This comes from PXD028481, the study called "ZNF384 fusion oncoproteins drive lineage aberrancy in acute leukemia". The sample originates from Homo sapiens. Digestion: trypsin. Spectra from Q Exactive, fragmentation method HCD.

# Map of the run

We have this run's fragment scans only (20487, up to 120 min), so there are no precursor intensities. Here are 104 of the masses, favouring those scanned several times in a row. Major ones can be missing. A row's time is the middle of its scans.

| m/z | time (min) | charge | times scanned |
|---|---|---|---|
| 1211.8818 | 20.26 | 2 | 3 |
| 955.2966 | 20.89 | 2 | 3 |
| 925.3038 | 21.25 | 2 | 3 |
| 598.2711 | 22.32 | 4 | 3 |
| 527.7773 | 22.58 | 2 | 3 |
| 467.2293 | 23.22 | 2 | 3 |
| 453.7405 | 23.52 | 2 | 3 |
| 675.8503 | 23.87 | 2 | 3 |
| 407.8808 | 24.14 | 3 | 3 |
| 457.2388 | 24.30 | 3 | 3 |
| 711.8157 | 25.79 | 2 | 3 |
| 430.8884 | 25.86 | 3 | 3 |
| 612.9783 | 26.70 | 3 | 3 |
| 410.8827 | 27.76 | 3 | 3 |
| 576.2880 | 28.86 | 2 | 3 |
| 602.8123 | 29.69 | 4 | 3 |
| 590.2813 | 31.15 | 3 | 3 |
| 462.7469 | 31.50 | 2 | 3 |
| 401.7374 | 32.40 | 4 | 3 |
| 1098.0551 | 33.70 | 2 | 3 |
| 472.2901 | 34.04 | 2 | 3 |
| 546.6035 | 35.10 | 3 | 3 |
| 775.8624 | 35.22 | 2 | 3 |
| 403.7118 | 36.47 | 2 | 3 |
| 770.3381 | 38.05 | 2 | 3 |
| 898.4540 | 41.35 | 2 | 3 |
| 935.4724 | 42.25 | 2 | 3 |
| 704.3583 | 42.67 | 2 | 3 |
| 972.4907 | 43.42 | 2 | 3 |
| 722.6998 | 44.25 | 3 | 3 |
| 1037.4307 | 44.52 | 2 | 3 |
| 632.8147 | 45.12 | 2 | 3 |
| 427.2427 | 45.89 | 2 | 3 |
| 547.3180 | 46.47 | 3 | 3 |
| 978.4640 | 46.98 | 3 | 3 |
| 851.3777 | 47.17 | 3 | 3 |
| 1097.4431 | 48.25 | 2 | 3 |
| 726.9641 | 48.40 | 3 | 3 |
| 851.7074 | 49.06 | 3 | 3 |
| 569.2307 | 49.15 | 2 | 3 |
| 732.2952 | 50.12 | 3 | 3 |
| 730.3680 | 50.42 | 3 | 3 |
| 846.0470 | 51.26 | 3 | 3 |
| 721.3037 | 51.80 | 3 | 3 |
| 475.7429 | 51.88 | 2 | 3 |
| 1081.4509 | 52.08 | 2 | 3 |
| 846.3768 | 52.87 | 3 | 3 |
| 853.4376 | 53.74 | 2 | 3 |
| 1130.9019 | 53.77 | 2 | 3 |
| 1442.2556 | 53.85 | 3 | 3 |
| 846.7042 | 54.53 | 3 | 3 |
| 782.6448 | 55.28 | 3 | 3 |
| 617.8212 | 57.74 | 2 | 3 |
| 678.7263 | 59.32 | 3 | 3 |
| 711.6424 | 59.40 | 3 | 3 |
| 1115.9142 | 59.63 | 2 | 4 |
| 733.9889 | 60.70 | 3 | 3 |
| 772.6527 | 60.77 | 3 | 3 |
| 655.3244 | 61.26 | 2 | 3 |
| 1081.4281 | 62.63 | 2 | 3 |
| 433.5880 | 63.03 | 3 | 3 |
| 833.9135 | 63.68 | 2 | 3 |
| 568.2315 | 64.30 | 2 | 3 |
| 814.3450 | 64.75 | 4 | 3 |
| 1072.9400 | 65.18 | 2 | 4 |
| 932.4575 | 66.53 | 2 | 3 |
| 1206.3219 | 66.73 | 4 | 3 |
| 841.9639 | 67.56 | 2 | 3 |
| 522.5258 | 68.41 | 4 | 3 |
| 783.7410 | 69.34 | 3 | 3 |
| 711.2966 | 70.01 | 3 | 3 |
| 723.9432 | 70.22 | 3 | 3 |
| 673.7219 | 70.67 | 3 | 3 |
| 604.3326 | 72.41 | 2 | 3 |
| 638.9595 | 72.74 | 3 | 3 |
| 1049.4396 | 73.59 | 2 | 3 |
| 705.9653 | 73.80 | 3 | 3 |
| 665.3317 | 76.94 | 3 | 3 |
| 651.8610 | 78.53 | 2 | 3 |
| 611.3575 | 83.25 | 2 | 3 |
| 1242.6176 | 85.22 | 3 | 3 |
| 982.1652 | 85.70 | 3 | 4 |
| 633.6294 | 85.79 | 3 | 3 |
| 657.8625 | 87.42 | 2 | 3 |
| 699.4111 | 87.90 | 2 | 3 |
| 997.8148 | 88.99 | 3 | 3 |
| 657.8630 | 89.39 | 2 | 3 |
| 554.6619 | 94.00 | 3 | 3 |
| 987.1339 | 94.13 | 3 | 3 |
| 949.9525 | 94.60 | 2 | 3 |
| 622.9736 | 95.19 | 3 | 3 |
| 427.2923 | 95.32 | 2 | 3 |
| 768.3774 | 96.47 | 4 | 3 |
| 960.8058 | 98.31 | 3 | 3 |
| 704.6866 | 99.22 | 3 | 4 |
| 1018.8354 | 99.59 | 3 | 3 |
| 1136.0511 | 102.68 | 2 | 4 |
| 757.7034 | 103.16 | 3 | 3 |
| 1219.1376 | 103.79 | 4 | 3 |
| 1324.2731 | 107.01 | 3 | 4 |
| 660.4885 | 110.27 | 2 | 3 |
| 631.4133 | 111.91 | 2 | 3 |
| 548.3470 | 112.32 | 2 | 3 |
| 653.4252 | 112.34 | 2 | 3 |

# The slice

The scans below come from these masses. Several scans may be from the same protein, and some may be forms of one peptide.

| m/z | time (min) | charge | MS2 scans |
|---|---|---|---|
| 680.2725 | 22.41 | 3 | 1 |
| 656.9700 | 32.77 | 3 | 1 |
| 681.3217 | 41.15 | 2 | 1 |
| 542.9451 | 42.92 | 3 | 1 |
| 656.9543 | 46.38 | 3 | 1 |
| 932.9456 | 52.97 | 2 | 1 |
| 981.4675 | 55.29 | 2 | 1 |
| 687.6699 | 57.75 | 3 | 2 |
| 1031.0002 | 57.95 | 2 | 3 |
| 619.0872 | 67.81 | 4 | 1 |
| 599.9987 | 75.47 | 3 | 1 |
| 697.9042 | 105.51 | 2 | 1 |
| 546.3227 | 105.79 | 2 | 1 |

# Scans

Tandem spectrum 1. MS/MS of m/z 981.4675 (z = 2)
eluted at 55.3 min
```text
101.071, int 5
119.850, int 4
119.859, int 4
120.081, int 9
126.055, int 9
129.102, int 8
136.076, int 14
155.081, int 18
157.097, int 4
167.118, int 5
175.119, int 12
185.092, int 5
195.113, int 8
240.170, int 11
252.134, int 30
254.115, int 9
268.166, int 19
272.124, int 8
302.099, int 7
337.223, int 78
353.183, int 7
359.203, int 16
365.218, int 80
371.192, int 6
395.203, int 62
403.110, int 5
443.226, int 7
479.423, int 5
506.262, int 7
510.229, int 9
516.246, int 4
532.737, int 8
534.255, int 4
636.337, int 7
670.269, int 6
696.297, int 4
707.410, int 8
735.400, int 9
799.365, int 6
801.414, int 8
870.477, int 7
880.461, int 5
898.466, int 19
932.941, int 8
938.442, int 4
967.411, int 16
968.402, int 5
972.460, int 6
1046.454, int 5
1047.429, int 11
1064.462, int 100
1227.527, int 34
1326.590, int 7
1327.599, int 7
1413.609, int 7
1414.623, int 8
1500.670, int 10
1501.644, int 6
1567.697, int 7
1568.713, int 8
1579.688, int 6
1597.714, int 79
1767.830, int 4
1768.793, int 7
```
Assignment: PPGLPSSVYPPSSGEDYGR
Confidence in the match: almost certain
Lower-ranked matches: none in contention
Fragment matches: y1+ at 175.119 | y3+ at 395.203 | y4+ at 510.229 | y6+ at 696.297 | y9+ at 967.411 | y10+ at 1064.462 | y10++ at 532.737 | y11+ at 1227.527 | y12+ at 1326.590 | y13+ at 1413.609 | y14+ at 1500.670 | y15+ at 1597.714 | y15++ at 799.365 | y17+ at 1767.830 | y18++ at 932.941 | b2+ at 195.113 | b3+ at 252.134 | b4+ at 365.218 | b7+ at 636.337 | b8+ at 735.400 | b9+ at 898.466 | y10-H2O+ at 1046.454 | y10-NH3+ at 1047.429 | y15-H2O+ at 1579.688 | b9-H2O+ at 880.461 | a2+ at 167.118 | a4+ at 337.223 | a8+ at 707.410 | a9+ at 870.477 | prec-H2O++ at 972.460 | internal-PG at 155.081 | internal-PS-CO at 157.097 | internal-PS at 185.092 | internal-PSS-H2O at 254.115 | internal-PGL at 268.166 | internal-PSS at 272.124 | internal-GED at 302.099 | internal-PSSV at 371.192 | internal-PSSVY at 534.255 | Y immonium at 136.076 | y12+ 13C at 1327.599 | y13+ 13C at 1414.623

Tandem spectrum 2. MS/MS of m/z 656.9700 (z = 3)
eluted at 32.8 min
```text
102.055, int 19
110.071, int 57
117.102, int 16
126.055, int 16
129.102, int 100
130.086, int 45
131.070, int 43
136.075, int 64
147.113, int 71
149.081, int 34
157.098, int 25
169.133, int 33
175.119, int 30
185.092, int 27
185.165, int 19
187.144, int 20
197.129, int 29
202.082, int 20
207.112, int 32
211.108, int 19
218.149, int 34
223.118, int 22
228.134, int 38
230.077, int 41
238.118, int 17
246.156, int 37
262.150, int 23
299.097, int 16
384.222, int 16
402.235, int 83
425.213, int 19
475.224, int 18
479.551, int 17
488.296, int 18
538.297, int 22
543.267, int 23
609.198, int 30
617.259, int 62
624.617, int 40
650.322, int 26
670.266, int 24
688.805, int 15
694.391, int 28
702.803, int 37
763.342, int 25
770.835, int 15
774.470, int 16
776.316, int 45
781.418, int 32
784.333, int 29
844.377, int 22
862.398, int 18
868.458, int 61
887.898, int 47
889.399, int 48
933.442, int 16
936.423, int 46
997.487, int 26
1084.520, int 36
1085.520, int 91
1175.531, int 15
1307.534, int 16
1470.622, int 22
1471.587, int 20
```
Assignment: PPSSGEDYGRDATAYPSAK
Confidence in the match: highly likely
Lower-ranked matches: none in contention
Fragment matches: y1+ at 147.113 | y2+ at 218.149 | y4+ at 402.235 | y12++ at 650.322 | y16++ at 844.377 | y17++ at 887.898 | y18++ at 936.423 | y18+++ at 624.617 | b7+ at 670.266 | b14++ at 702.803 | b15++ at 784.333 | y1-H2O+ at 129.102 | y1-NH3+ at 130.086 | y4-H2O+ at 384.222 | y14-H2O++ at 763.342 | E immonium at 102.055 | Y immonium at 136.075

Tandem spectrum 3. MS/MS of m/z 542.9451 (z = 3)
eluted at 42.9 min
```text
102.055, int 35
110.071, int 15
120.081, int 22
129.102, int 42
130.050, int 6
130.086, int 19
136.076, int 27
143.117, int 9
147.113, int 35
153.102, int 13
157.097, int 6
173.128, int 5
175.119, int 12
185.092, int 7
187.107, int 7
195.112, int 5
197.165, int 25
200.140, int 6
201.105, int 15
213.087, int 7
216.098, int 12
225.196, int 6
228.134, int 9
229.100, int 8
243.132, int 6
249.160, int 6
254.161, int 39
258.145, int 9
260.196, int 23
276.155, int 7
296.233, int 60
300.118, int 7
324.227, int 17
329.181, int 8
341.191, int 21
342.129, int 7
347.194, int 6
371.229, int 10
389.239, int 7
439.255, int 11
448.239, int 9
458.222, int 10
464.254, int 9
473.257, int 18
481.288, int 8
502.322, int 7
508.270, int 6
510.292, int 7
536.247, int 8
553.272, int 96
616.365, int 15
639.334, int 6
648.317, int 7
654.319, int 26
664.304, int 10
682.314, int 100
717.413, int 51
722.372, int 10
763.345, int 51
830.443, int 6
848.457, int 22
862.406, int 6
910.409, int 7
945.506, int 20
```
Assignment: RPSPDEPMTNLELK
Confidence in the match: almost certain
Lower-ranked matches: none in contention
Fragment matches: y1+ at 147.113 | y2+ at 260.196 | y3+ at 389.239 | y4+ at 502.322 | y5+ at 616.365 | y6+ at 717.413 | y7+ at 848.457 | y8+ at 945.506 | y8++ at 473.257 | b2+ at 254.161 | b3+ at 341.191 | b5+ at 553.272 | b6+ at 682.314 | b8+ at 910.409 | y1-H2O+ at 129.102 | y1-NH3+ at 130.086 | y3-H2O+ at 371.229 | y7-H2O+ at 830.443 | y8-H2O++ at 464.254 | b5-NH3+ at 536.247 | b6-H2O+ at 664.304 | a6+ at 654.319 | internal-PS-CO at 157.097 | internal-PS at 185.092 | internal-NL-CO at 200.140 | internal-PM-CO at 201.105 | internal-PD at 213.087 | internal-TN at 216.098 | internal-NL at 228.134 | internal-PM at 229.100 | internal-LE at 243.132 | internal-SPD at 300.118 | internal-TNL at 329.181 | internal-PDE at 342.129 | internal-TNLE at 458.222 | E immonium at 102.055

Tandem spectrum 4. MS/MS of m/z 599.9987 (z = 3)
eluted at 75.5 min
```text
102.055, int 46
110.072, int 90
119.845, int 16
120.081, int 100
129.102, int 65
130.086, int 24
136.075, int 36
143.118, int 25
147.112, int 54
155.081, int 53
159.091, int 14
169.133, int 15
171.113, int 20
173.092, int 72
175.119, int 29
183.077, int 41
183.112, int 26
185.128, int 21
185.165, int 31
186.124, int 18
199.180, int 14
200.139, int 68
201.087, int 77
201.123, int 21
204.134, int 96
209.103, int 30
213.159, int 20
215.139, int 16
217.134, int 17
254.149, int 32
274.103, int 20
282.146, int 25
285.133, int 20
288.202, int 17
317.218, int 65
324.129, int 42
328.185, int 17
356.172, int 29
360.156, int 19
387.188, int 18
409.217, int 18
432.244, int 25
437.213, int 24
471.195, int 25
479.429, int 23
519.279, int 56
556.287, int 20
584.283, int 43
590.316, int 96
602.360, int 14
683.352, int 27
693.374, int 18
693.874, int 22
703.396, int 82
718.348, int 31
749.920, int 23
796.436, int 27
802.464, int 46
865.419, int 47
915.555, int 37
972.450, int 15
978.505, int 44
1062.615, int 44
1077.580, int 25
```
Assignment: EAVLDAHFLVLASDLGK
Confidence in the match: almost certain
Lower-ranked matches: none in contention
Fragment matches: y1+ at 147.112 | y2+ at 204.134 | y3+ at 317.218 | y4+ at 432.244 | y5+ at 519.279 | y6+ at 590.316 | y7+ at 703.396 | y8+ at 802.464 | y9+ at 915.555 | y10+ at 1062.615 | y13++ at 693.374 | y14++ at 749.920 | b2+ at 201.087 | y1-H2O+ at 129.102 | y1-NH3+ at 130.086 | y2-H2O+ at 186.124 | b2-H2O+ at 183.077 | b3-H2O+ at 282.146 | b7-H2O+ at 718.348 | b8-H2O+ at 865.419 | b9-H2O+ at 978.505 | b10-H2O+ at 1077.580 | a1+ at 102.055 | a2+ at 173.092 | internal-AV-CO at 143.118 | internal-AV at 171.113 | internal-LA at 185.128 | internal-VL-CO at 185.165 | internal-AH at 209.103 | internal-VL at 213.159 | internal-ASD at 274.103 | internal-HF at 285.133 | internal-DAH at 324.129 | internal-VLD at 328.185 | internal-AHF at 356.172 | internal-LASD at 387.188 | internal-LDAH at 437.213 | internal-DAHF at 471.195 | H immonium at 110.072 | F immonium at 120.081 | y13++ 13C at 693.874

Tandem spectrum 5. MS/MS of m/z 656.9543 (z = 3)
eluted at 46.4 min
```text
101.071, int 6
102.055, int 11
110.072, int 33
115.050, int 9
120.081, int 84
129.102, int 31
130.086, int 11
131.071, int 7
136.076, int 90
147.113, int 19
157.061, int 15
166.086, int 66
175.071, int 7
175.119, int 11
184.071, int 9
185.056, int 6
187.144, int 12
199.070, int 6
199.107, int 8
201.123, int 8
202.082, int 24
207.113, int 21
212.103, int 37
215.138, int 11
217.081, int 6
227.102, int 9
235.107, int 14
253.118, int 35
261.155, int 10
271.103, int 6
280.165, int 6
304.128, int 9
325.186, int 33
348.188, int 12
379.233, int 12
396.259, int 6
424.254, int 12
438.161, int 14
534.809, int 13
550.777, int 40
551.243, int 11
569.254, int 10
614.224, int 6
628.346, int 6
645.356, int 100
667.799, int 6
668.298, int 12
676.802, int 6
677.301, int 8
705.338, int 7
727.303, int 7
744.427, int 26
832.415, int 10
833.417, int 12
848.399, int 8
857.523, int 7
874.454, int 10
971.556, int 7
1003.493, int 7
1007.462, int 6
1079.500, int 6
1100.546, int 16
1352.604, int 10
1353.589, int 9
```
Assignment: SNSGPYR[Dimethyl]GGYGGGGGYGGSSF
Confidence in the match: less likely
Lower-ranked matches: none in contention
Fragment matches: y1+ at 166.086 | y2+ at 253.118 | b2+ at 202.082 | b15+ at 1352.604 | b15++ at 676.802 | y2-H2O+ at 235.107 | b2-H2O+ at 184.071 | b2-NH3+ at 185.056 | b3-H2O+ at 271.103 | b15-H2O++ at 667.799 | F immonium at 120.081 | Y immonium at 136.076 | b15++ 13C at 677.301

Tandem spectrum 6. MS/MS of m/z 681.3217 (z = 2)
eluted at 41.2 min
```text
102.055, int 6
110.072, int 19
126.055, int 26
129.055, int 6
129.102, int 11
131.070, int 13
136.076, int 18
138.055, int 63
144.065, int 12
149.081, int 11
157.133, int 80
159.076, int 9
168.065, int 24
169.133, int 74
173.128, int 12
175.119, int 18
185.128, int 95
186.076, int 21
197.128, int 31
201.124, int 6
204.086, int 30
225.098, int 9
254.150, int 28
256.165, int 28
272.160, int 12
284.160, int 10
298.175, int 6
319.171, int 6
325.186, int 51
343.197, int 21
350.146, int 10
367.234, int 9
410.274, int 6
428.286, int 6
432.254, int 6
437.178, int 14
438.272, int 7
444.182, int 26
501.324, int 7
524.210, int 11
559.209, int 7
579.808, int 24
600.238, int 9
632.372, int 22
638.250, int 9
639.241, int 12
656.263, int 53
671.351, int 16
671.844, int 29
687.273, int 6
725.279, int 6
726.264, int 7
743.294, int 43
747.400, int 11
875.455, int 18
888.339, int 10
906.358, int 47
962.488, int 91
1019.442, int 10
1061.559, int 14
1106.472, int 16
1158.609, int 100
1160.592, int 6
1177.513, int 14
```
Assignment: ALASIYSPDHSSN
Confidence in the match: almost certain
Lower-ranked matches: none in contention
Fragment matches: y4+ at 444.182 | y5+ at 559.209 | y6+ at 656.263 | y7+ at 743.294 | y8+ at 906.358 | y9+ at 1019.442 | y10+ at 1106.472 | y11+ at 1177.513 | b2+ at 185.128 | b3+ at 256.165 | b4+ at 343.197 | y6-H2O+ at 638.250 | y6-NH3+ at 639.241 | y7-H2O+ at 725.279 | y7-NH3+ at 726.264 | y8-H2O+ at 888.339 | b4-H2O+ at 325.186 | b5-H2O+ at 438.272 | a2+ at 157.133 | internal-AS at 159.076 | internal-SI-CO at 173.128 | internal-SI at 201.124 | internal-HS at 225.098 | internal-LAS-H2O at 254.150 | internal-LAS at 272.160 | internal-PDH at 350.146 | internal-SPDH at 437.178 | internal-PDHSS at 524.210 | H immonium at 110.072 | Y immonium at 136.076

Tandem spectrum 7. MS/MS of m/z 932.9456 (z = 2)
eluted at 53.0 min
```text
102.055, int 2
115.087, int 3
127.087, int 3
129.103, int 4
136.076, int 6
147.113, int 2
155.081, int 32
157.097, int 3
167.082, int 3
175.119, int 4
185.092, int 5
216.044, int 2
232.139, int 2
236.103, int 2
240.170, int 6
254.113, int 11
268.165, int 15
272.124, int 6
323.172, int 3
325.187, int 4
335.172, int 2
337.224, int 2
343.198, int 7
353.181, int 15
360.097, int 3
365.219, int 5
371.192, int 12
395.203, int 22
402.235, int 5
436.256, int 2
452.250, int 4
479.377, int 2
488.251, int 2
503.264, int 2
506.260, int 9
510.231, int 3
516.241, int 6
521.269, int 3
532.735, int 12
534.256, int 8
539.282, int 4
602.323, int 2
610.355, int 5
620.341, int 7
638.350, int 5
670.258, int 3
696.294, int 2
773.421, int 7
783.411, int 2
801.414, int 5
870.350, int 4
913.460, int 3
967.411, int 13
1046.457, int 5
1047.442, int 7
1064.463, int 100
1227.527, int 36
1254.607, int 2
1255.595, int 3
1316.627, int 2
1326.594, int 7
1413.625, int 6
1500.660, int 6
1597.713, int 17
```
Relative to scan 1, the neutral mass is about 97.04 Da lighter. Recurring here: that scan's y9+, y10+, y10++, y11+, y12+, y13+, y14+ and y15+. Shifted by that mass: that scan's b7+ to 539.282 (b6+ here), b8+ to 638.350 (b7+ here), b9+ to 801.414 (b8+ here).
Assignment: PGLPSSVYPPSSGEDYGR
Confidence in the match: almost certain
Lower-ranked matches: none in contention
Fragment matches: y1+ at 175.119 | y2+ at 232.139 | y3+ at 395.203 | y4+ at 510.231 | y6+ at 696.294 | y8+ at 870.350 | y9+ at 967.411 | y10+ at 1064.463 | y10++ at 532.735 | y11+ at 1227.527 | y12+ at 1326.594 | y13+ at 1413.625 | y14+ at 1500.660 | y15+ at 1597.713 | b2+ at 155.081 | b3+ at 268.165 | b4+ at 365.219 | b5+ at 452.250 | b6+ at 539.282 | b7+ at 638.350 | b8+ at 801.414 | y10-H2O+ at 1046.457 | y10-NH3+ at 1047.442 | b6-H2O+ at 521.269 | b7-H2O+ at 620.341 | a2+ at 127.087 | a3+ at 240.170 | a4+ at 337.224 | a7+ at 610.355 | a8+ at 773.421 | internal-PS-CO at 157.097 | internal-PS-H2O at 167.082 | internal-PS at 185.092 | internal-PSS-H2O at 254.113 | internal-PSS at 272.124 | internal-PSSV at 371.192 | internal-PSSVY at 534.256 | E immonium at 102.055 | Y immonium at 136.076

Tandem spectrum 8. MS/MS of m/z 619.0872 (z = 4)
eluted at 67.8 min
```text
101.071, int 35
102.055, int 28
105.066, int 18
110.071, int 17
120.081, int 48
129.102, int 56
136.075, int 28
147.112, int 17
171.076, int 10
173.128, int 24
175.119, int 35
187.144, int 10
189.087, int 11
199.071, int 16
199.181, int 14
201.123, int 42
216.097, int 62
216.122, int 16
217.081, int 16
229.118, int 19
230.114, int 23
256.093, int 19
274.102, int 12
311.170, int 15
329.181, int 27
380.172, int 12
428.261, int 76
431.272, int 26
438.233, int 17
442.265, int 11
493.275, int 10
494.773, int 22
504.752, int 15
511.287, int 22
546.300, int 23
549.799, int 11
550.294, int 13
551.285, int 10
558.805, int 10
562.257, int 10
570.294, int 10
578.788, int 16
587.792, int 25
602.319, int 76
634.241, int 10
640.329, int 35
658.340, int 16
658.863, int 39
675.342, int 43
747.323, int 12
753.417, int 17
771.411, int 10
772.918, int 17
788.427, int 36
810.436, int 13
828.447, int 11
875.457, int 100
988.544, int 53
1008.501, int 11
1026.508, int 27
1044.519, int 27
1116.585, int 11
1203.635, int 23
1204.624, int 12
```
Assignment: ESLKAELGTDLLSQLSLEDQKR
Confidence in the match: almost certain
Lower-ranked matches: none in contention
Fragment matches: y1+ at 175.119 | y3+ at 431.272 | y4+ at 546.300 | y5+ at 675.342 | y6+ at 788.427 | y7+ at 875.457 | y7++ at 438.233 | y8+ at 988.544 | y8++ at 494.773 | y9++ at 558.805 | y10+ at 1203.635 | y10++ at 602.319 | y11++ at 658.863 | y13++ at 772.918 | b2+ at 217.081 | b6+ at 658.340 | b8+ at 828.447 | b10+ at 1044.519 | y9-H2O++ at 549.799 | y9-NH3++ at 550.294 | b2-H2O+ at 199.071 | b5-H2O+ at 511.287 | b6-H2O+ at 640.329 | b7-H2O+ at 753.417 | b8-H2O+ at 810.436 | b10-H2O+ at 1026.508 | a1+ at 102.055 | a2+ at 189.087 | internal-SL-CO at 173.128 | internal-SL at 201.123 | internal-SQ at 216.097 | internal-DL at 229.118 | internal-GTD-H2O at 256.093 | internal-GTD at 274.102 | internal-KAE-H2O at 311.170 | internal-KAE at 329.181 | internal-LKAE at 442.265 | Q immonium at 101.071

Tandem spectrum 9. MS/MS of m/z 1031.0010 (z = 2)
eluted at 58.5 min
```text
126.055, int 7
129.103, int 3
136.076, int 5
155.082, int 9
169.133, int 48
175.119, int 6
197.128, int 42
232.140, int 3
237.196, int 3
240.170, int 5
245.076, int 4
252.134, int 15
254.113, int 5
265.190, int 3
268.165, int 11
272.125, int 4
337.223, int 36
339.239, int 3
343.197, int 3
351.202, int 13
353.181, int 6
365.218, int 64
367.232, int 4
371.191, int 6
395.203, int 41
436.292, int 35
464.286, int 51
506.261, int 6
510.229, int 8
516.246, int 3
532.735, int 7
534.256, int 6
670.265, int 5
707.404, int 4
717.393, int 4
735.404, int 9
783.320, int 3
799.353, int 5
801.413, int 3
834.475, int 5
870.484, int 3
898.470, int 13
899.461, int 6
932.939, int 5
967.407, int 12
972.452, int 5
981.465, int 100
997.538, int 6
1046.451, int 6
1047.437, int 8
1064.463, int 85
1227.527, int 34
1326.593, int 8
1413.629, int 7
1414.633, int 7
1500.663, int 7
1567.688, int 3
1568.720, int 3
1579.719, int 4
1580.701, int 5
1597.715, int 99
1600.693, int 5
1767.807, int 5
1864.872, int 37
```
Compared with scan 1, this peptide measures about 99.07 Da heavier. Recurring here: scan 1's y11+, y12+, y13+, y14+, y15+, y15++, y17+ and y18++. Shifted by that mass: that scan's b3+ to 351.202 (b4+ here), b4+ to 464.286 (b5+ here), b7+ to 735.404 (b8+ here), b8+ to 834.475 (b9+ here), b9+ to 997.538 (b10+ here).
Assignment: VPPGLPSSVYPPSSGEDYGR
Confidence in the match: almost certain
Lower-ranked matches: none in contention
Fragment matches: y1+ at 175.119 | y2+ at 232.140 | y3+ at 395.203 | y4+ at 510.229 | y7+ at 783.320 | y9+ at 967.407 | y10+ at 1064.463 | y10++ at 532.735 | y11+ at 1227.527 | y12+ at 1326.593 | y13+ at 1413.629 | y14+ at 1500.663 | y15+ at 1597.715 | y15++ at 799.353 | y17+ at 1767.807 | y18+ at 1864.872 | y18++ at 932.939 | y19++ at 981.465 | b2+ at 197.128 | b4+ at 351.202 | b5+ at 464.286 | b8+ at 735.404 | b9+ at 834.475 | b10+ at 997.538 | y10-H2O+ at 1046.451 | y10-NH3+ at 1047.437 | y19-H2O++ at 972.452 | b8-H2O+ at 717.393 | a2+ at 169.133 | a5+ at 436.292 | a8+ at 707.404 | internal-PG at 155.082 | internal-ED at 245.076 | internal-PPG at 252.134 | internal-PSS-H2O at 254.113 | internal-PGL at 268.165 | internal-PSS at 272.125 | internal-PPGL at 365.218 | internal-PSSV at 371.191 | internal-PSSVY at 534.256 | Y immonium at 136.076 | y13+ 13C at 1414.633

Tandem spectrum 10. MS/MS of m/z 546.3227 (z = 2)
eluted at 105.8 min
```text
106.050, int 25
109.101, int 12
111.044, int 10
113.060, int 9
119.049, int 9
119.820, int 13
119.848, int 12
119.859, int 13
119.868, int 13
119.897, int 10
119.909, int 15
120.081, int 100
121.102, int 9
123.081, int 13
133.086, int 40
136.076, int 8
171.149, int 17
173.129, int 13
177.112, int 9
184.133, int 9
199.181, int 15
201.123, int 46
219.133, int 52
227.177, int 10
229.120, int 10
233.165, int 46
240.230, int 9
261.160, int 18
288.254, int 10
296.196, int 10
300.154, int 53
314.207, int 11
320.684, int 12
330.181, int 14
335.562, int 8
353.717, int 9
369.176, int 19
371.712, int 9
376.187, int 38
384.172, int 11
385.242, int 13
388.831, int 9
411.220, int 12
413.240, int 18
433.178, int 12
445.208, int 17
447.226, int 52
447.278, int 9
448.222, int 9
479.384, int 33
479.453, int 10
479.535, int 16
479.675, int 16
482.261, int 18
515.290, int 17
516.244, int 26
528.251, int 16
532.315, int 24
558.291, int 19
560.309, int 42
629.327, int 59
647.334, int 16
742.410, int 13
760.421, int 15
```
Assignment: FLDALISLLS
Confidence in the match: almost certain
Lower-ranked matches: none in contention
Fragment matches: y1+ at 106.050 | y2+ at 219.133 | b2+ at 261.160 | b3+ at 376.187 | b4+ at 447.226 | b5+ at 560.309 | b7+ at 760.421 | y2-H2O+ at 201.123 | y3-H2O+ at 314.207 | b7-H2O+ at 742.410 | a2+ at 233.165 | a5+ at 532.315 | internal-LDA at 300.154 | internal-ALIS at 385.242 | internal-LDAL at 413.240 | F immonium at 120.081

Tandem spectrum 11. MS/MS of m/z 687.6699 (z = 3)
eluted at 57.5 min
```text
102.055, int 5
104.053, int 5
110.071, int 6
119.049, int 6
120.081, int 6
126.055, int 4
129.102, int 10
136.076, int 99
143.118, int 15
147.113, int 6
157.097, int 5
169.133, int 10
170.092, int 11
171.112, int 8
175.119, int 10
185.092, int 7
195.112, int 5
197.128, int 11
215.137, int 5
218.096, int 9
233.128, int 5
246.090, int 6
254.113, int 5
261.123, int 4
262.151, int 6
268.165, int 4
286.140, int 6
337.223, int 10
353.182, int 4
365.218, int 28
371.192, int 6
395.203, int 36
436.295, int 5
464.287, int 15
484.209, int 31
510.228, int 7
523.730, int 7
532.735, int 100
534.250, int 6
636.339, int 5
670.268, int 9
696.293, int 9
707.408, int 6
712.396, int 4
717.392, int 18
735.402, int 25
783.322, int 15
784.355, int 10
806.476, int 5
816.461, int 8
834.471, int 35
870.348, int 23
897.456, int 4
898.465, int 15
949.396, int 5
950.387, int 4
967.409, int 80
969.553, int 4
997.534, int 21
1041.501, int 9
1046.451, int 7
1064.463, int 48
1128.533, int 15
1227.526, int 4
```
The same neutral mass as scan 9, at another charge. The peaks in common include that scan's y1+, y3+, y4+, y7+, y9+, y10+, y10++ and y11+.
Assignment: VPPGLPSSVYPPSSGEDYGR
Confidence in the match: almost certain
Lower-ranked matches: none in contention
Fragment matches: y1+ at 175.119 | y3+ at 395.203 | y4+ at 510.228 | y6+ at 696.293 | y7+ at 783.322 | y9+ at 967.409 | y9++ at 484.209 | y10+ at 1064.463 | y10++ at 532.735 | y11+ at 1227.526 | b2+ at 197.128 | b5+ at 464.287 | b8+ at 735.402 | b9+ at 834.471 | b10+ at 997.534 | y9-H2O+ at 949.396 | y9-NH3+ at 950.387 | y10-H2O+ at 1046.451 | y10-H2O++ at 523.730 | b8-H2O+ at 717.392 | b9-H2O+ at 816.461 | a2+ at 169.133 | a8+ at 707.408 | a9+ at 806.476 | internal-GL-CO at 143.118 | internal-PS-CO at 157.097 | internal-GL at 171.112 | internal-PS at 185.092 | internal-PP at 195.112 | internal-YP-CO at 233.128 | internal-YP at 261.123 | internal-PGL at 268.165 | internal-PPGL at 365.218 | internal-PSSV at 371.192 | E immonium at 102.055 | Y immonium at 136.076

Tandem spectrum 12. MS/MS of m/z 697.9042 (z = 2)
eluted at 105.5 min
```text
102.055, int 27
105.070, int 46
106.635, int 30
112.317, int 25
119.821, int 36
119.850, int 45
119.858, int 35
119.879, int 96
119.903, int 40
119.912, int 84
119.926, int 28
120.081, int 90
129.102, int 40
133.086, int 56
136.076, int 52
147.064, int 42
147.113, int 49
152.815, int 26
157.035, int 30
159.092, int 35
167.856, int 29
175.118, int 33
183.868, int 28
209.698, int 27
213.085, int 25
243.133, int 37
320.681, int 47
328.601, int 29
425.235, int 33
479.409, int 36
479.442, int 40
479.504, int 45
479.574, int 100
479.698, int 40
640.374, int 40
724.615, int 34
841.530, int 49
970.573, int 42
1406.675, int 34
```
Assignment: [Gln->pyro-Glu]-QTVLEALQQLIR
Confidence in the match: about even
Lower-ranked matches: PDIVTPNGLNVKK [less likely]
Different peptides fit this precursor.
Fragment matches (top candidate): y1+ at 175.118 | y7+ at 841.530 | y8+ at 970.573 | b2+ at 213.085 | b4+ at 425.235 | y5-NH3+ at 640.374 | E immonium at 102.055

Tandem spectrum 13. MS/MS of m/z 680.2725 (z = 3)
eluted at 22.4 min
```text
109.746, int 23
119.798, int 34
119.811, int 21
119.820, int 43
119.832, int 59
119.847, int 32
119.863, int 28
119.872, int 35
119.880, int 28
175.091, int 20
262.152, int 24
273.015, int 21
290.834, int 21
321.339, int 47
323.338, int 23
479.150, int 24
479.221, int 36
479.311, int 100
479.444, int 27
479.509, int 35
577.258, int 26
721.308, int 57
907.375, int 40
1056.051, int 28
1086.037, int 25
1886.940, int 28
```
Assignment: GDVEGSQSQDEGEGSGESER
Confidence in the match: about even
Lower-ranked matches: none in contention
Fragment matches: y5+ at 577.258 | y7+ at 721.308 | y9+ at 907.375

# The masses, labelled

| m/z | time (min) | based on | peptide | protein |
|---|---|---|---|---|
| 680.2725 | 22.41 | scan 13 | GDVEGSQSQDEGEGSGESER (uncertain) | SMC3, if the peptide is right |
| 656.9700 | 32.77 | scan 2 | PPSSGEDYGRDATAYPSAK | TCF3 |
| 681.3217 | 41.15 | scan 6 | ALASIYSPDHSSN | TCF3 |
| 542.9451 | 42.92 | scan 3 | RPSPDEPMTNLELK | CHORDC1 |
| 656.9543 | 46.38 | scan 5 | SNSGPYR[Dimethyl]GGYGGGGGYGGSSF (only a guess) | HNRNPA0, if the peptide is right |
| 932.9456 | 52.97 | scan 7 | PGLPSSVYPPSSGEDYGR | TCF3 |
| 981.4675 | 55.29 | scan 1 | PPGLPSSVYPPSSGEDYGR | TCF3 |
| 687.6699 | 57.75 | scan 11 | VPPGLPSSVYPPSSGEDYGR | TCF3 |
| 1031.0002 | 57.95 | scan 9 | VPPGLPSSVYPPSSGEDYGR | TCF3 |
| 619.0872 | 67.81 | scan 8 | ESLKAELGTDLLSQLSLEDQKR | SMC3 |
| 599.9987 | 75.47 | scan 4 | EAVLDAHFLVLASDLGK | NSMCE4A |
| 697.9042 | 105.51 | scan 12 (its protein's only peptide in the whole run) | [Gln->pyro-Glu]-QTVLEALQQLIR (uncertain) | BAP1, if the peptide is right (rests on one peptide) |
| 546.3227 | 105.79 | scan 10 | FLDALISLLS | CDC45 |

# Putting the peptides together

- Scans 1, 2, 6, 7, 9 and 11: 5 peptides of Transcription factor E2-alpha (TCF3, P15923). These scans cover residues 176-204 and 335-347 of its 654 residues.